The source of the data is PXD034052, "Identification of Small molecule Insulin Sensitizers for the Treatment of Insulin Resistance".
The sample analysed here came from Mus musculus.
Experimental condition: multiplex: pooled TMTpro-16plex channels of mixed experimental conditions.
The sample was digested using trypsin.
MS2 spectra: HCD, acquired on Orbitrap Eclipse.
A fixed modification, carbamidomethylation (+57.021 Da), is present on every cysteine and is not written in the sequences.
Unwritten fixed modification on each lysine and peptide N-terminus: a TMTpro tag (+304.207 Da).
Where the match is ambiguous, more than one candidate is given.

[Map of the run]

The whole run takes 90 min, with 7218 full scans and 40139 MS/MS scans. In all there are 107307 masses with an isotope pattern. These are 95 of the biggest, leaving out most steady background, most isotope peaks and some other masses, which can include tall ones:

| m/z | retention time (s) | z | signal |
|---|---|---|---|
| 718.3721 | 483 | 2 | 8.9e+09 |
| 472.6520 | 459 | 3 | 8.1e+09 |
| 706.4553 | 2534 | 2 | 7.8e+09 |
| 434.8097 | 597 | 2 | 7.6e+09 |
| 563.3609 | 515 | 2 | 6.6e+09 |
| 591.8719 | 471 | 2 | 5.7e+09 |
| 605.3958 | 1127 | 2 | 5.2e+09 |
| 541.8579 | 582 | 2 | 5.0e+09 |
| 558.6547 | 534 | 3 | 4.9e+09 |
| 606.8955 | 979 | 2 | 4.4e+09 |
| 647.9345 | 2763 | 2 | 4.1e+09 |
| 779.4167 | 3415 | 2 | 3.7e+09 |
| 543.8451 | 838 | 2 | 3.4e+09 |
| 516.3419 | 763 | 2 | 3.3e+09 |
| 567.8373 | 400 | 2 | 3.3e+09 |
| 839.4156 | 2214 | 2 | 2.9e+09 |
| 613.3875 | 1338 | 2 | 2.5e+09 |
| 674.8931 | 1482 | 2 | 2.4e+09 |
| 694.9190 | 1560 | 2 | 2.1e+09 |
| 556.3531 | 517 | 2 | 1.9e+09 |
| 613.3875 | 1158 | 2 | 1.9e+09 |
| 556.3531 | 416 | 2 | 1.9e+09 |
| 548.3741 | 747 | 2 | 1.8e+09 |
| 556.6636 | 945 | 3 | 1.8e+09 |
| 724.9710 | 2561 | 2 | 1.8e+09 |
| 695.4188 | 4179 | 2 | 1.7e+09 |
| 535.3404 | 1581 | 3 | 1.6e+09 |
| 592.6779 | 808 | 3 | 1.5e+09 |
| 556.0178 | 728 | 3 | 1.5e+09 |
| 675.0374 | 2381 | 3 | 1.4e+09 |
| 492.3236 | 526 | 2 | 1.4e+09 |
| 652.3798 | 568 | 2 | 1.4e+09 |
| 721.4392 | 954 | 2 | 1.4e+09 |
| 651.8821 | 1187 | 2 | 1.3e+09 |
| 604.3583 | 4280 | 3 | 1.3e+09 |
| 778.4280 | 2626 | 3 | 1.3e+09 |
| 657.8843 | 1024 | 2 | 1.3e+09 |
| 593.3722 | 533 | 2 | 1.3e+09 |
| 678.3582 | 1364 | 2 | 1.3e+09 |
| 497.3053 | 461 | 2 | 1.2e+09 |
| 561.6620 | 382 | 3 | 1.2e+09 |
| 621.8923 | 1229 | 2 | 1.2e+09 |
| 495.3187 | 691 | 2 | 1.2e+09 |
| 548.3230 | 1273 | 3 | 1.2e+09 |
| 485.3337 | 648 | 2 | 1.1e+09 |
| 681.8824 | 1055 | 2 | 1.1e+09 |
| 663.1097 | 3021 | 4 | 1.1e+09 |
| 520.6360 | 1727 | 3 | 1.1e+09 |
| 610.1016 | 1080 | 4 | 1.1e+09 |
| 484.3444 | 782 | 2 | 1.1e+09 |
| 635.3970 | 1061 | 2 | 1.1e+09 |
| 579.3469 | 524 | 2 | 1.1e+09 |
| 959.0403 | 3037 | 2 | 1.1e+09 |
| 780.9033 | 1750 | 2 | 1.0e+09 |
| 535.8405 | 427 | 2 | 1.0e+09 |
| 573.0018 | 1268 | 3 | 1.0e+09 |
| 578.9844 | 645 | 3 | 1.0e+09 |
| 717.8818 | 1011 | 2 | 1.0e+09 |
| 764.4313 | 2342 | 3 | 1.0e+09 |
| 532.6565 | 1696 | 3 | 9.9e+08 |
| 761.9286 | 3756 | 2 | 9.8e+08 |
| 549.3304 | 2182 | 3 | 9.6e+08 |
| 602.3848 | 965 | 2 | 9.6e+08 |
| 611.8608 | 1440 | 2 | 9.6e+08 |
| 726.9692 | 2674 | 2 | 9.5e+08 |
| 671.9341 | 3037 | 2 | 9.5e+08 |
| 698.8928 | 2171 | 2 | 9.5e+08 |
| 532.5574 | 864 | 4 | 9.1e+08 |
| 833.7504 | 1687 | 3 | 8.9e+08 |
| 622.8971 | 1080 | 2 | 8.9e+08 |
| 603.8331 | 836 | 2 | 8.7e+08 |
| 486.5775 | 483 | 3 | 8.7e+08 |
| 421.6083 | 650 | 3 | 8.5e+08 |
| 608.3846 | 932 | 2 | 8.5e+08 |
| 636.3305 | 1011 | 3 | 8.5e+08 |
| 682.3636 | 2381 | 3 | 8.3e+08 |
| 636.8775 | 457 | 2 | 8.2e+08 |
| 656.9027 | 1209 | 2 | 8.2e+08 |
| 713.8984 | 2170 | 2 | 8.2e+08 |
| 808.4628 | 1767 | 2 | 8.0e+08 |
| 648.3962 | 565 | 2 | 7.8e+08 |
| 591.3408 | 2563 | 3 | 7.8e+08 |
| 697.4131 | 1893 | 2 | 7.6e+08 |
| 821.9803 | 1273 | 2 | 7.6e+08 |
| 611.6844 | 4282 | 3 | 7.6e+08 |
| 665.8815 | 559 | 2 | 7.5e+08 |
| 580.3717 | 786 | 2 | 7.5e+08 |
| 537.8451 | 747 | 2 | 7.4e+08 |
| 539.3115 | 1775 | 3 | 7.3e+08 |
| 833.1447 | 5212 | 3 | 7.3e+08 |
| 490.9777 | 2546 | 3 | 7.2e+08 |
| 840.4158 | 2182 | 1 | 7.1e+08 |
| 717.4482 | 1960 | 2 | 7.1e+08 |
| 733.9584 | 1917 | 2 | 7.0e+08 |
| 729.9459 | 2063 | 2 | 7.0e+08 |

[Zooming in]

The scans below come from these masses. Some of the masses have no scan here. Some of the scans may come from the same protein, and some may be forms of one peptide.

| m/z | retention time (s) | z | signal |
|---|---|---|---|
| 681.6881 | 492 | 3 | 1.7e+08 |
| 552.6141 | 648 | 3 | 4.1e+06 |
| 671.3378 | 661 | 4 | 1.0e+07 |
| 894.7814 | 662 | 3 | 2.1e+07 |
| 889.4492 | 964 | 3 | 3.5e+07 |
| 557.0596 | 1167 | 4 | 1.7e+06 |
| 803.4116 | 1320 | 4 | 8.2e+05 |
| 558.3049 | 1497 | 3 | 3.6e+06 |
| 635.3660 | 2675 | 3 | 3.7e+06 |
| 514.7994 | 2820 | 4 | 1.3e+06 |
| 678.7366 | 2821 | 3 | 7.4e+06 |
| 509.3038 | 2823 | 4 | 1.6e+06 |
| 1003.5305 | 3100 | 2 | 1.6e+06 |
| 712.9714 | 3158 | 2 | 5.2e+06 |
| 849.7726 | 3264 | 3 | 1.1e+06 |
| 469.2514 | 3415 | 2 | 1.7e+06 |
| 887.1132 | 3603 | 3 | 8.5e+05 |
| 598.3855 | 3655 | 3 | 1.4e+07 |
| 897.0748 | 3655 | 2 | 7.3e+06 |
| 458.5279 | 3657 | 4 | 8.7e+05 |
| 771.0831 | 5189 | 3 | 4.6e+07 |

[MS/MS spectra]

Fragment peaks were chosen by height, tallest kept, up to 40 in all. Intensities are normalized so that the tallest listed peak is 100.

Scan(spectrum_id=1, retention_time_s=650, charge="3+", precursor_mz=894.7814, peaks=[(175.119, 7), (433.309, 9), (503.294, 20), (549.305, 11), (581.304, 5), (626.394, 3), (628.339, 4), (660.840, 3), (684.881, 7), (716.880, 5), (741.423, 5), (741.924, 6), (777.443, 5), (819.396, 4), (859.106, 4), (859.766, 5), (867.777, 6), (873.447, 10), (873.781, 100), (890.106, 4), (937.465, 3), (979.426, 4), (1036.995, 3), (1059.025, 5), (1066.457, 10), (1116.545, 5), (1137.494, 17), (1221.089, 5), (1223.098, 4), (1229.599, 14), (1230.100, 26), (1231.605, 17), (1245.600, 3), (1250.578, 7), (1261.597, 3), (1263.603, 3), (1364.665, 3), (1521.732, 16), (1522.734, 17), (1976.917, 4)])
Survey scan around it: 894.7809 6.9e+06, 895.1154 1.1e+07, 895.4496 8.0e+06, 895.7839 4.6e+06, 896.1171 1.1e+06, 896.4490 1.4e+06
Peak identities: y1 +R (175.119), y4 +QTV (503.294), y7 +SND (819.396), y8 +C (979.426), y9 +S (1066.457), y10 +A (1137.494), y11 +I (1250.578), y14 +GTL (1521.732), b7++ (581.304), b10++ +GTL (716.880), b20-H2O++ (1245.600), parent-CH4SO+++ (873.447), y14 13C (1522.734)
Peptide: M[Oxidation]VRPNQDGTLIASCSNDQTVR
Probability correct: 90%
Source protein: Platelet-activating factor acetylhydrolase IB subunit beta (Pafah1b1, P63005)

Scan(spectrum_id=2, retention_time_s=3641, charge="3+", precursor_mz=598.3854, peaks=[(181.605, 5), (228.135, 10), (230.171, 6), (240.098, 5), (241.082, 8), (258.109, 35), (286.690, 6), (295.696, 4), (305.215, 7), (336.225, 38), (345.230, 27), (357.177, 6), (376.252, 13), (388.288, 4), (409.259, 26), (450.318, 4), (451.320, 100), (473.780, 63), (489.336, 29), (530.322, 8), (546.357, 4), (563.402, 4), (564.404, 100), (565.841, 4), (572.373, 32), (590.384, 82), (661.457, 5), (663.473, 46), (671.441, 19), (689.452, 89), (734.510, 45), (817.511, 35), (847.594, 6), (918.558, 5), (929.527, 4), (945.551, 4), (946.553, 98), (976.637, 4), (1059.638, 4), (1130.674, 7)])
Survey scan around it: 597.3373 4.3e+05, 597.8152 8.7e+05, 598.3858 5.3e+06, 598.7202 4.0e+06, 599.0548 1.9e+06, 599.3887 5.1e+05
Peak identities: y1 +K (451.320), y2 +L (564.404), y3 +V (663.473), y4 +A (734.510), y5 +I (847.594), y6 +E (976.637), b1 +A (376.252), b2 +I (489.336), b3 +T (590.384), b4 +V (689.452), b5 +Q (817.511), b6 +E (946.553), b7 +I (1059.638), b8 +A (1130.674), b3-H2O (572.373), b4-H2O (671.441), b6-NH3 (929.527), a4 (661.457), a6 (918.558), VQ internal (228.135), QE-H2O internal (240.098), QE internal (258.109), VQE internal (357.177), tag ion (305.215)
Peptide: AITVQEIAVLK
Probability correct: 99%
Source protein: Pseudouridylate synthase 7 homolog (Pus7, Q91VU7)

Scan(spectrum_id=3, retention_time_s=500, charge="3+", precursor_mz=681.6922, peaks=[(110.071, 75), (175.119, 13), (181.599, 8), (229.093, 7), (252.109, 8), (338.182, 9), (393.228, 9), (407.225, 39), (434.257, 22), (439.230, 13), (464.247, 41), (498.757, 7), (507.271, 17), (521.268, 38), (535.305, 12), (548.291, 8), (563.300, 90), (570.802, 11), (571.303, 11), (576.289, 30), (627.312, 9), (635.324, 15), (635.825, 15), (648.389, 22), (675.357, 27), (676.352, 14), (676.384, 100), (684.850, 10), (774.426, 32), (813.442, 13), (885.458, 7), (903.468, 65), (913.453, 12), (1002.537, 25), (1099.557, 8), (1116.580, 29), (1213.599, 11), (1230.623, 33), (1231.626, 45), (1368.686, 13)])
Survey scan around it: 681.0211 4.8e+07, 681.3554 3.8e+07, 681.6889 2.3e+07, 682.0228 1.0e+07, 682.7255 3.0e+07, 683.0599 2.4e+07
Peak identities: y1 +R (175.119), y2 +Y (338.182), y3 +T (439.230), y4 +H (576.289), y5 +V (675.357), y6 +V (774.426), y7 +E (903.468), y8 +V (1002.537), y9 +N (1116.580), y10 +N (1230.623), b1 +E (434.257), b2 +E (563.300), b3 +I (676.384), b4 +H (813.442), b4++ (407.225), b5++ +N (464.247), b6++ +N (521.268), b7++ +V (570.802), b8++ +E (635.324), y7-H2O (885.458), y9-NH3 (1099.557), y10-NH3 (1213.599), a2 (535.305), a3 (648.389), NN internal (229.093), HN internal (252.109), H immonium (110.071), b7++ 13C (571.303), b8++ 13C (635.825), y10 13C (1231.626)
Peptide: EEIHNNVEVVHTYR
Probability correct: 99%
Source protein: Protein NDRG1 (Ndrg1, Q62433)

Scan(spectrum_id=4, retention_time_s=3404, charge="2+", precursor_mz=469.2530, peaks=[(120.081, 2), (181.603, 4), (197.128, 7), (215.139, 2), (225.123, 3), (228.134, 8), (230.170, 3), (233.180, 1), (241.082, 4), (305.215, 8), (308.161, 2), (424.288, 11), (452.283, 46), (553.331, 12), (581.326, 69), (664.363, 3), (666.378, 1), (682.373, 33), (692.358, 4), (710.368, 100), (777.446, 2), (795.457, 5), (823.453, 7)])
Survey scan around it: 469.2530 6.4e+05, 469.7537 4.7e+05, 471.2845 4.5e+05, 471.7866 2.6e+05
Peak identities: no assignments
Peptide: no peptide assigned

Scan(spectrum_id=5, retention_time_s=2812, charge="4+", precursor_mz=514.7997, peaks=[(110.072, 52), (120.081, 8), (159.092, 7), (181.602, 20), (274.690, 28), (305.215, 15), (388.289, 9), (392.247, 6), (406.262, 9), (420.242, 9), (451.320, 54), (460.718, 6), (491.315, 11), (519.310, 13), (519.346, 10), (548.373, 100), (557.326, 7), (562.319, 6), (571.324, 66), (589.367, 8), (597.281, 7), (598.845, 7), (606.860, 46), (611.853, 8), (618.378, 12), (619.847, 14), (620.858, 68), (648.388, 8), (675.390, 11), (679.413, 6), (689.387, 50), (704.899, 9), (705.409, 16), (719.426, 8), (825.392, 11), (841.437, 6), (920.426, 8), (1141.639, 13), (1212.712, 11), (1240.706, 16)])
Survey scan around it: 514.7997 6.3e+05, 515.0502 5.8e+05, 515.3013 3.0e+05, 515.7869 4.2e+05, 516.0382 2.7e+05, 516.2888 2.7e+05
Peak identities: no assignments
Peptide: no peptide assigned

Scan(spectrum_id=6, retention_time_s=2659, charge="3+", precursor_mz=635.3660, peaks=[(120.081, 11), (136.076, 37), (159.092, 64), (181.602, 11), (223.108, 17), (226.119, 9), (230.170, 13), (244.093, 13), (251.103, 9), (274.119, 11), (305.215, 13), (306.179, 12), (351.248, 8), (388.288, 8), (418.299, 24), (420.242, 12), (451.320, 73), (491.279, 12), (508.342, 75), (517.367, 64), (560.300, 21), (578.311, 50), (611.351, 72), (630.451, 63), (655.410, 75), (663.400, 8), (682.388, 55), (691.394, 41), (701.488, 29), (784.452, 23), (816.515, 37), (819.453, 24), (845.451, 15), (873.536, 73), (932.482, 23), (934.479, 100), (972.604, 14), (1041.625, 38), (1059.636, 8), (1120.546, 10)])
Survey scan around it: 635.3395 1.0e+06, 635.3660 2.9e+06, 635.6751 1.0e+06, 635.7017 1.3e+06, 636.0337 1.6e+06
Peak identities: y1 +K (451.320), y2 +C (611.351), y2++ (306.179), y3 +A (682.388), y4 +Y (845.451), y5 +S (932.482), b1 +L (418.299), b2 +V (517.367), b3 +L (630.451), b4 +A (701.488), b5 +D (816.515), b6 +G (873.536), b7 +V (972.604), b8 +S (1059.636), b8-H2O (1041.625), SY-CO internal (223.108), ADG internal (244.093), SY internal (251.103), Y immonium (136.076), tag ion (305.215)
Peptide: LVLADGVSYACK
Probability correct: 99%
Source protein: Probable aminopeptidase NPEPL1 (Npepl1, Q6NSR8)
Further peaks fit a co-eluting peptide: DASLQDWEFGK, 3+, precursor 635.34. Ions: b2 (491.279), y2 (508.342), b3 (578.311), y3 (655.410), b4 (691.394), y4 (784.452), b5 (819.453), b6 (934.479)

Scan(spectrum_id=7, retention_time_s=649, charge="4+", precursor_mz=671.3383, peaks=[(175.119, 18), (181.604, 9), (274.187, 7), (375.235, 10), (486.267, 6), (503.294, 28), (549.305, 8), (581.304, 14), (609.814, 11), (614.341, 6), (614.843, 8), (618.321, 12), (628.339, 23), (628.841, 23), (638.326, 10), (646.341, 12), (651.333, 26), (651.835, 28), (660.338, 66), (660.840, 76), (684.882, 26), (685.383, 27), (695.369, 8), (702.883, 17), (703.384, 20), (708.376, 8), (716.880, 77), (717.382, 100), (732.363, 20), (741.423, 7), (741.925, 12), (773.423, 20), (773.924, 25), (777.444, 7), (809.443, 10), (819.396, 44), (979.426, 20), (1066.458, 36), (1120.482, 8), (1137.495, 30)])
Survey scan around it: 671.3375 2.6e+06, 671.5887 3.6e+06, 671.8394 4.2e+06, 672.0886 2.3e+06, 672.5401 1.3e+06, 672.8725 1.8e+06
The same neutral mass as scan 1, at another charge and at about the same time. Recurring here: scan 1's b7++, b10++, y1, y4, y7, y8, y9 and y10.
Peak identities: y1 +R (175.119), y2 +V (274.187), y3 +T (375.235), y4 +Q (503.294), y5 +D (618.321), y6 +N (732.363), y7 +S (819.396), y8 +C (979.426), y9 +S (1066.458), y10 +A (1137.495), b7++ (581.304), b8++ +G (609.814), b9++ +T (660.338), b10++ +L (716.880), b11++ +I (773.423), y4-NH3 (486.267), b9-H2O++ (651.333), b9-H2O++ 13C (651.835), b9++ 13C (660.840), b10++ 13C (717.382), b11++ 13C (773.924)
Peptide: M[Oxidation]VRPNQDGTLIASCSNDQTVR
Probability correct: 99%
Source protein: Platelet-activating factor acetylhydrolase IB subunit beta (Pafah1b1, P63005)

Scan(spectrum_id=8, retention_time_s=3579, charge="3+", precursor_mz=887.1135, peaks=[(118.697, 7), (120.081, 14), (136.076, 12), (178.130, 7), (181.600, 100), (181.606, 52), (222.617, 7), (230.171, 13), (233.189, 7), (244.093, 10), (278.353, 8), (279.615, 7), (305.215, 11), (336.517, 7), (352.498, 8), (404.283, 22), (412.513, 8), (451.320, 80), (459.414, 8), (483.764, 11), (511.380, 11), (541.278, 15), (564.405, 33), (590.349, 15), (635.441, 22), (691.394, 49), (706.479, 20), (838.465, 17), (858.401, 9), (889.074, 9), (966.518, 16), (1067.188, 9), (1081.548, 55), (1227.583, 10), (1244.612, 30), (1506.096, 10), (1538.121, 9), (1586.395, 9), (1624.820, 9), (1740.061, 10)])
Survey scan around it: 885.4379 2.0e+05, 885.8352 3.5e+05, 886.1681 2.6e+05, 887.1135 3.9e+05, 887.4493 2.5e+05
Peak identities: y1 +K (451.320), y2 +I (564.405), y3 +A (635.441), y4 +A (706.479), b1 +V (404.283), b3 +AD (590.349), b4 +T (691.394), b5 +F (838.465), b6 +Q (966.518), b7 +D (1081.548), b8 +Y (1244.612), b8-NH3 (1227.583), QD internal (244.093), F immonium (120.081), Y immonium (136.076), tag ion (305.215)
Peptide: VADTFQDYFGECSEAAIK
Probability correct: 99%
Source protein: AP-3 complex subunit mu-1 (Ap3m1, Q9JKC8)

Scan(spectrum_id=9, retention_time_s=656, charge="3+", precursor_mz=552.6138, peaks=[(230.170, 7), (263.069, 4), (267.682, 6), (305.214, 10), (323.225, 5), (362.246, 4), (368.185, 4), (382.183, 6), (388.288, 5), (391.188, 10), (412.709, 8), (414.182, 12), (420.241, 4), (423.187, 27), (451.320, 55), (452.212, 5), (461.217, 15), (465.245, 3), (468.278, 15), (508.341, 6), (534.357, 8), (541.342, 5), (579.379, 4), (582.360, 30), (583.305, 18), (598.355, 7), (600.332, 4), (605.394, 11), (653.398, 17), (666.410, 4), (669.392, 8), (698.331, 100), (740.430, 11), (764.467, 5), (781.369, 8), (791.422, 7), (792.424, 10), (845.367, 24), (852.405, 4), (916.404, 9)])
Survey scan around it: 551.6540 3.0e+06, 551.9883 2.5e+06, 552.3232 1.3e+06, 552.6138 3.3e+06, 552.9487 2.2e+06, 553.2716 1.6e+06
Peak identities: y1 +K (451.320), y2 +M (582.360), y3 +A (653.398), y4 +S (740.430), b1 +Y (468.278), b2 +D (583.305), b3 +D (698.331), b4 +M[Oxidation] (845.367), b5 +A (916.404), b4-CH4SO (781.369), b5-CH4SO (852.405), DM[Oxidation] internal (263.069), tag ion (305.214)
Peptide: YDDM[Oxidation]ASAMK
Probability correct: 99%
Source protein: 14-3-3 protein eta (Ywhah, P68510)

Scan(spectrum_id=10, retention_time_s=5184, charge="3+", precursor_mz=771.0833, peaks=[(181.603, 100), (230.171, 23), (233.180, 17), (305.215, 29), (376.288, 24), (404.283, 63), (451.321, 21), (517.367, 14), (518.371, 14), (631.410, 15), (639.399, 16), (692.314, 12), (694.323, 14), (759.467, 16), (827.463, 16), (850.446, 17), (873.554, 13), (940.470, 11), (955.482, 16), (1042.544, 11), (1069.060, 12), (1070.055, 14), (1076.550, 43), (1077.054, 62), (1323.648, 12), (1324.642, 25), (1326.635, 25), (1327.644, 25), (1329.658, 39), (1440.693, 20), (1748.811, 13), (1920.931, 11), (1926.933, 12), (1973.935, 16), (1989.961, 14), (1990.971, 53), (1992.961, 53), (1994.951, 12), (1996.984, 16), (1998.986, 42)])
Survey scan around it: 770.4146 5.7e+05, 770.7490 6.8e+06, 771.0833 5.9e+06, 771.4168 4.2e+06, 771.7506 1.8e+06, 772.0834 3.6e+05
Peak identities: no assignments
Peptide: no reliable match

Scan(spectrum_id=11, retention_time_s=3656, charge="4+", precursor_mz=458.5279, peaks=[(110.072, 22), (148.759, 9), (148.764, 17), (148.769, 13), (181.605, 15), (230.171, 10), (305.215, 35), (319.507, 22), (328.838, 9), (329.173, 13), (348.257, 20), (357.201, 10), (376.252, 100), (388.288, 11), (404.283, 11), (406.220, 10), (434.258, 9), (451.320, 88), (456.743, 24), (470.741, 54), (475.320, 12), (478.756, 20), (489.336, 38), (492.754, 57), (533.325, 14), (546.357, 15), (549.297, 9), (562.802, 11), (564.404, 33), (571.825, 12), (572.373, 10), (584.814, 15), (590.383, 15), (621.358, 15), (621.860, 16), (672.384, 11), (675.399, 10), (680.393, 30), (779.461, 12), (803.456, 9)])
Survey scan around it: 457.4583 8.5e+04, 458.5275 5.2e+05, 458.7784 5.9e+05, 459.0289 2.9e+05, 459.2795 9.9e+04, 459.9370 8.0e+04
Compared with scan 2, this peptide measures about 37.95 Da heavier. Shared peaks include that scan's b1, b2, b3, y1 and y2.
Peak identities: y1 +K (451.320), y2 +L (564.404), y7++ (571.825), y8++ +V (621.358), b1 +A (376.252), b2 +I (489.336), b3 +T (590.383), b3-H2O (572.373), a1 (348.257), tag ion (305.215), y8++ 13C (621.860)
Peptide: AITVQEIAVLK plus a calcium ion in place of two protons (+37.947 Da), site not determined
Probability correct: 90%
Source protein: Pseudouridylate synthase 7 homolog (Pus7, Q91VU7)

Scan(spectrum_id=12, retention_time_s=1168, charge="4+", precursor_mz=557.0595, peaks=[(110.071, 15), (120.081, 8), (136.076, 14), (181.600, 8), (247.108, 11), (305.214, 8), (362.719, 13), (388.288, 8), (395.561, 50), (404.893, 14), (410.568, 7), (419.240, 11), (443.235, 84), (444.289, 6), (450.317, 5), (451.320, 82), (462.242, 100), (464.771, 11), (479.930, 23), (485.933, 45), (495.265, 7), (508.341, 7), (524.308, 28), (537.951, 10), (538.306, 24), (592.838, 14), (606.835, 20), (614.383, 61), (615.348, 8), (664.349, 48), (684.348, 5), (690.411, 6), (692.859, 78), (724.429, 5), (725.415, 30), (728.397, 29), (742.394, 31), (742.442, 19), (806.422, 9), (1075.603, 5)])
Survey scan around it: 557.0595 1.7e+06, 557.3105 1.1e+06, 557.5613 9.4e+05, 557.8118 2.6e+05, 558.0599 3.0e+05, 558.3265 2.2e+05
Peak identities: y1 +K (451.320), y2 +Y (614.383), y3 +Q (742.442), b5++ (464.771), b6 +F (1075.603), b6++ (538.306), b7++ +H (606.835), b7+++ (404.893), b8++ +N[Deamidated] (664.349), b8+++ (443.235), b9++ +G (692.859), b9+++ (462.242), b10++ +V (742.394), b10+++ (495.265), b11++ +Q (806.422), b11+++ (537.951), y3-H2O (724.429), y3-NH3 (725.415), b9-NH3++ (684.348), H immonium (110.071), F immonium (120.081), Y immonium (136.076), tag ion (305.214)
Peptide: RPPLCFHN[Deamidated]GVQYK
Probability correct: 99%
Source protein: Thrombospondin-1 (Thbs1, P35441)

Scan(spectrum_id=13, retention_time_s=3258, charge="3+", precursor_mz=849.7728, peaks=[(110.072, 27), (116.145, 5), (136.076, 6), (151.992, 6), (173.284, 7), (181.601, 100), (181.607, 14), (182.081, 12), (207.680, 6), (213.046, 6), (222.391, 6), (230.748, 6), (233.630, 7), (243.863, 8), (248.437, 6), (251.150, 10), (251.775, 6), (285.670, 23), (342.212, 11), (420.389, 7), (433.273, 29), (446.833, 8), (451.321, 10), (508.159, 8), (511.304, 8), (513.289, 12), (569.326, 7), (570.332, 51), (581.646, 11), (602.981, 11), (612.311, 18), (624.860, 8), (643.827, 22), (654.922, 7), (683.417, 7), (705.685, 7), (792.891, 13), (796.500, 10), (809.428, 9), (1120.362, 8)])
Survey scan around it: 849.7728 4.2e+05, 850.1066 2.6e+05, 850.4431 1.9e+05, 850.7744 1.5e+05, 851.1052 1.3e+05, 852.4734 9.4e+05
Peak identities: y1 +Y (182.081), y18+++ (705.685), b1 +Q (433.273), b2 +H (570.332), b2++ (285.670), b3 +I (683.417), b3++ (342.212), b4 +L (796.500), b6++ +ND (513.289), b8++ +M[Oxidation]N (643.827), b11++ +PSN (792.891), HI internal (251.150), LHLF internal (511.304), H immonium (110.072), Y immonium (136.076)
Peptide: QHILNDM[Oxidation]NPSNLHLFISAY
Probability correct: 90%
Source protein: Protein NDRG1 (Ndrg1, Q62433)

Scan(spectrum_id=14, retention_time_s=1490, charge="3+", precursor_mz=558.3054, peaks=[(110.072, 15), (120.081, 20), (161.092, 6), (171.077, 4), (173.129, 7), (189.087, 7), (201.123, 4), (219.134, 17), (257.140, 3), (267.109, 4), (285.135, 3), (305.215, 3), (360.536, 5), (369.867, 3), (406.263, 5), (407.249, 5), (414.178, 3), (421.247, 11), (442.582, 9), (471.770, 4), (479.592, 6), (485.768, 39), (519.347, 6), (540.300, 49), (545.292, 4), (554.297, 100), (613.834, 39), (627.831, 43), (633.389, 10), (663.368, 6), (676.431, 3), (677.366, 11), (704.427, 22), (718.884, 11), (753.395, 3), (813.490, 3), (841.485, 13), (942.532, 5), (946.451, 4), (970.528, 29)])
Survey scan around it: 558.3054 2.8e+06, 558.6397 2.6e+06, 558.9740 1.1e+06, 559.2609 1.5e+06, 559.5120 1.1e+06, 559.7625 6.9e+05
Peak identities: y2 +SL (219.134), b1 +T (406.263), b2 +L (519.347), b3 +N (633.389), b4 +A (704.427), b5 +H (841.485), b5++ (421.247), b6 +E (970.528), b6++ (485.768), b7++ +H (554.297), b8++ +F (627.831), b9++ +V (677.366), y2-H2O (201.123), b7-H2O++ (545.292), b10-H2O++ (718.884), a4 (676.431), a5 (813.490), a6 (942.532), TS-CO internal (161.092), TS-H2O internal (171.077), TS internal (189.087), HF-CO internal (257.140), HE internal (267.109), HF internal (285.135), EHF internal (414.178), H immonium (110.072), F immonium (120.081), tag ion (305.215)
Peptide: TLNAHEHFVTSL
Probability correct: 99%
Source protein: Platelet-activating factor acetylhydrolase IB subunit beta (Pafah1b1, P63005)

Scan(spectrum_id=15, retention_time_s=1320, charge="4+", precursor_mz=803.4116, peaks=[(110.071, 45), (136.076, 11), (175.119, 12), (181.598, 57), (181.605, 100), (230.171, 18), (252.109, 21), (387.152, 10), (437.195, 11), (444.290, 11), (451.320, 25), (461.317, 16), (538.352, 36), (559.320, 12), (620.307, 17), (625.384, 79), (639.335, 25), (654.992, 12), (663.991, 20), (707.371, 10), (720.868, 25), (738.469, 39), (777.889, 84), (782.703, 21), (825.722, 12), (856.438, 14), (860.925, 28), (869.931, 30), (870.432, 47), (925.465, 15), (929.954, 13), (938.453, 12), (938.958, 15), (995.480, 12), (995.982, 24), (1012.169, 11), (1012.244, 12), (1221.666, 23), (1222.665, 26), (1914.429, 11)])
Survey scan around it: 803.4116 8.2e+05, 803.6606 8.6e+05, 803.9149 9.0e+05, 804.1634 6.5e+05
Peak identities: y1 +K (451.320), y2 +S (538.352), y3 +S (625.384), y4 +L (738.469), y8 (1221.666), b1 +R (461.317), b7++ (559.320), b8++ +C (639.335), b9++ +Y (720.868), b10++ +N (777.889), b12++ +PS (869.931), b13++ +H (938.453), b14++ +N (995.480), b14+++ (663.991), b12-H2O++ (860.925), b13-NH3++ (929.954), HN internal (252.109), EEQ internal (387.152), H immonium (110.071), Y immonium (136.076), b12++ 13C (870.432), b13++ 13C (938.958), b14++ 13C (995.982), y8 13C (1222.665)
Peptide: RPPGLEYCYNPSHNPEEQLSSK
Probability correct: 99%
Source protein: Fibroblast growth factor receptor 1 (Fgfr1, P16092)

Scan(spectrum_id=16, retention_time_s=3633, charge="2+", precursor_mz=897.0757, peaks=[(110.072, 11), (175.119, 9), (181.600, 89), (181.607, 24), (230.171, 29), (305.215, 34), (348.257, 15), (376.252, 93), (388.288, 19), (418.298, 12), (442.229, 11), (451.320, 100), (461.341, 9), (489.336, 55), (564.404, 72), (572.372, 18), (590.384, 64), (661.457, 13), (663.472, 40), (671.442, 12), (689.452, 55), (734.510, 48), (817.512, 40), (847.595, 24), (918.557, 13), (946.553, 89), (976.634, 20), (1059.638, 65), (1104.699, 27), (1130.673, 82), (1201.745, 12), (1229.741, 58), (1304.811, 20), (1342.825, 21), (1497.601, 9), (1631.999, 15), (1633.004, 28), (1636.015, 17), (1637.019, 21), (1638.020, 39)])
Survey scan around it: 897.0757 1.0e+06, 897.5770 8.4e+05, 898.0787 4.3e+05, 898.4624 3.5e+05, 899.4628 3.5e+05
Same neutral mass as scan 2, in a different charge state and at about the same time. The peaks in common include scan 2's b7, b8, y1, y2, y3, y4, y5 and y6.
Peak identities: y1 +K (451.320), y2 +L (564.404), y3 +V (663.472), y4 +A (734.510), y5 +I (847.595), y6 +E (976.634), y7 +Q (1104.699), y9 +TV (1304.811), b1 +A (376.252), b2 +I (489.336), b3 +T (590.384), b4 +V (689.452), b5 +Q (817.512), b6 +E (946.553), b7 +I (1059.638), b8 +A (1130.673), b9 +V (1229.741), b10 +L (1342.825), b3-H2O (572.372), b4-H2O (671.442), a1 (348.257), a2 (461.341), a4 (661.457), a6 (918.557), a9 (1201.745), QEIA internal (442.229), tag ion (305.215)
Peptide: AITVQEIAVLK
Probability correct: 99%
Source protein: Pseudouridylate synthase 7 homolog (Pus7, Q91VU7)

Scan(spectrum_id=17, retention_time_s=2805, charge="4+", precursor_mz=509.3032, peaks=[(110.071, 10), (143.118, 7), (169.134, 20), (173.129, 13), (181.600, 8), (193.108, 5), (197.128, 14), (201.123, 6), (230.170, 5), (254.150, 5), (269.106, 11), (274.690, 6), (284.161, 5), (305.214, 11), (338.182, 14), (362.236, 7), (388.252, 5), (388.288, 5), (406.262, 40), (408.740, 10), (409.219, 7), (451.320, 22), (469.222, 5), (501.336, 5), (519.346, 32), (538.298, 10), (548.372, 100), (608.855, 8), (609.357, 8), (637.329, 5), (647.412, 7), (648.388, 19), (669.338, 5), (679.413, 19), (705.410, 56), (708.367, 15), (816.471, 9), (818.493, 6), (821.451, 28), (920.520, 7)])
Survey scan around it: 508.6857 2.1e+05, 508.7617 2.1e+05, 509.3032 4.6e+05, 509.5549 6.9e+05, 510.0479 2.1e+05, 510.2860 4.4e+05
Peak identities: y1 +K (451.320), y2 +P (548.372), y2++ (274.690), y3 +M (679.413), y4 +H (816.471), y4++ (408.740), y8++ (608.855), b1 +T (406.262), b2 +I (519.346), b3 +E (648.388), b4 +G (705.410), b5 +I (818.493), b2-H2O (501.336), TV-CO internal (173.129), TV internal (201.123), HM internal (269.106), TVH internal (338.182), TVHM internal (469.222), H immonium (110.071), tag ion (305.214), y8++ 13C (609.357)
Peptide: TIEGITVTVHMPK
Probability correct: 99%
Source protein: AP-3 complex subunit mu-1 (Ap3m1, Q9JKC8)

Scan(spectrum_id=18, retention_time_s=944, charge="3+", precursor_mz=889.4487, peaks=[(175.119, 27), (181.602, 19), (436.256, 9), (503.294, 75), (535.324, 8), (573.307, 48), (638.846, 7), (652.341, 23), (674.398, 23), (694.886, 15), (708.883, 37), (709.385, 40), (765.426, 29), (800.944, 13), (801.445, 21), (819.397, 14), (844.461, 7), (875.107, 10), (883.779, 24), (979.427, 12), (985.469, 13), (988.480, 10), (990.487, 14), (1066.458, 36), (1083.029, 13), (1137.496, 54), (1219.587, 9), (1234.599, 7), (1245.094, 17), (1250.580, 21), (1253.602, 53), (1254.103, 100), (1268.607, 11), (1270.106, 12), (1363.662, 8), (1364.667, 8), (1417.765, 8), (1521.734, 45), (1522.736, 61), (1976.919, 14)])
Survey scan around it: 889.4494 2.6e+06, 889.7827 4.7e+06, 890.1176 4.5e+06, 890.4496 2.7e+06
Against scan 1, this peptide measures about 16.00 Da lighter. Shared peaks include that scan's y1, y4, y7, y8, y9, y10, y11 and y14. Moved by the same mass, divided by the ion's charge: scan 1's b7++ to 573.307, b10++ to 708.883.
Peak identities: y1 +R (175.119), y4 +QTV (503.294), y7 +SND (819.397), y8 +C (979.427), y9 +S (1066.458), y10 +A (1137.496), y11 +I (1250.580), y12 +L (1363.662), y14 +GT (1521.734), b1 +M (436.256), b2 +V (535.324), b7++ (573.307), b9++ +GT (652.341), b10++ +L (708.883), b11++ +I (765.426), b12++ +A (800.944), b13++ +S (844.461), b3-NH3 (674.398), parent-NH3+++ (883.779), b10++ 13C (709.385), b12++ 13C (801.445), y12 13C (1364.667), y14 13C (1522.736)
Peptide: MVRPNQDGTLIASCSNDQTVR
Probability correct: 99%
Source protein: Platelet-activating factor acetylhydrolase IB subunit beta (Pafah1b1, P63005)

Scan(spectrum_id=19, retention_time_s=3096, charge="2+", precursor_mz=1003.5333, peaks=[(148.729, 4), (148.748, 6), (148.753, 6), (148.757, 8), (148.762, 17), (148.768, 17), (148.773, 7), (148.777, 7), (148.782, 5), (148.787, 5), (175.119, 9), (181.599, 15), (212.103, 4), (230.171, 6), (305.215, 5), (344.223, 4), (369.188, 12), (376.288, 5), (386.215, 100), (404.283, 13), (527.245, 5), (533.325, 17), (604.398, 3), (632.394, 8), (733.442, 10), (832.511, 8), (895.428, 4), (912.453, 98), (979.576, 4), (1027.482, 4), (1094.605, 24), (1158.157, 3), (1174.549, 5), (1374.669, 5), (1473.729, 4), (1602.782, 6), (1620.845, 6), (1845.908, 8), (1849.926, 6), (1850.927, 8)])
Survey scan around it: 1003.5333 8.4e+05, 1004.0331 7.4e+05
Peak identities: y1 +R (175.119), y3 +PN (386.215), y8 (912.453), y9 +D (1027.482), y10 +F (1174.549), y12 +TV (1374.669), y13 +V (1473.729), y14 +E (1602.782), b1 +V (404.283), b2 +E (533.325), b3 +V (632.394), b4 +T (733.442), b5 +V (832.511), b6 +F (979.576), b7 +D (1094.605), b12 (1620.845), y3-NH3 (369.188), y8-NH3 (895.428), a1 (376.288), a3 (604.398), PN internal (212.103), PNSLD internal (527.245), tag ion (305.215)
Peptide: VEVTVFDPNSLDPNR
Probability correct: 99%
Source protein: Endoplasmic reticulum-Golgi intermediate compartment protein 3 (Ergic3, Q9CQE7)

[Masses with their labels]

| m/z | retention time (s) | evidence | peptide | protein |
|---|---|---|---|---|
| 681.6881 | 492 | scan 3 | EEIHNNVEVVHTYR | Ndrg1 |
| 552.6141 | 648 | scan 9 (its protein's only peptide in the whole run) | YDDM[Oxidation]ASAMK | Ywhah (rests on one peptide) |
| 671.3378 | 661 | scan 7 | M[Oxidation]VRPNQDGTLIASCSNDQTVR | Pafah1b1 |
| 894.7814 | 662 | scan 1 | M[Oxidation]VRPNQDGTLIASCSNDQTVR | Pafah1b1 |
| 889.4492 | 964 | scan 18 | MVRPNQDGTLIASCSNDQTVR | Pafah1b1 |
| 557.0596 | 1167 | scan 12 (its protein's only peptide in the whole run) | RPPLCFHN[Deamidated]GVQYK | Thbs1 (rests on one peptide) |
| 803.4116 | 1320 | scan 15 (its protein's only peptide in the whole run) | RPPGLEYCYNPSHNPEEQLSSK | Fgfr1 (rests on one peptide) |
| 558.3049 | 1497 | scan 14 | TLNAHEHFVTSL | Pafah1b1 |
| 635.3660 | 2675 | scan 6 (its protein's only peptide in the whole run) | LVLADGVSYACK | Npepl1 (rests on one peptide) |
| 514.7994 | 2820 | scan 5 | not assigned | - |
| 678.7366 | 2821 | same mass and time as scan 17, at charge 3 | TIEGITVTVHMPK | Ap3m1 |
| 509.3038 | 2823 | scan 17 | TIEGITVTVHMPK | Ap3m1 |
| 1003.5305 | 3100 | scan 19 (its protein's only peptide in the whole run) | VEVTVFDPNSLDPNR | Ergic3 (rests on one peptide) |
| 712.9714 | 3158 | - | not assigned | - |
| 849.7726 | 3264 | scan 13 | QHILNDM[Oxidation]NPSNLHLFISAY | Ndrg1 |
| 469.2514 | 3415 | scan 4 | not assigned | - |
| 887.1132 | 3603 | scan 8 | VADTFQDYFGECSEAAIK | Ap3m1 |
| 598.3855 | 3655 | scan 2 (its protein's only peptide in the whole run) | AITVQEIAVLK | Pus7 (rests on one peptide) |
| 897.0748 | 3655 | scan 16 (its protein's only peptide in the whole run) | AITVQEIAVLK | Pus7 (rests on one peptide) |
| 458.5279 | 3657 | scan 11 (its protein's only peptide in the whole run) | AITVQEIAVLK and a calcium ion in place of two protons (+37.947 Da), position not fixed by the fragments | Pus7 (rests on one peptide) |
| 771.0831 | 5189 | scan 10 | not assigned | - |

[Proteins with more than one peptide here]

- Scans 1, 7, 14 and 18: 2 peptides of Platelet-activating factor acetylhydrolase IB subunit beta (Pafah1b1, P63005). These scans cover residues 239-259 and 375-386 of its 410 residues.
- Scans 3 and 13: 2 peptides of Protein NDRG1 (Ndrg1, Q62433). These scans cover residues 199-231 of its 394 residues.
- Scans 8 and 17: 2 peptides of AP-3 complex subunit mu-1 (Ap3m1, Q9JKC8). These scans cover residues 86-103 and 304-316 of its 418 residues.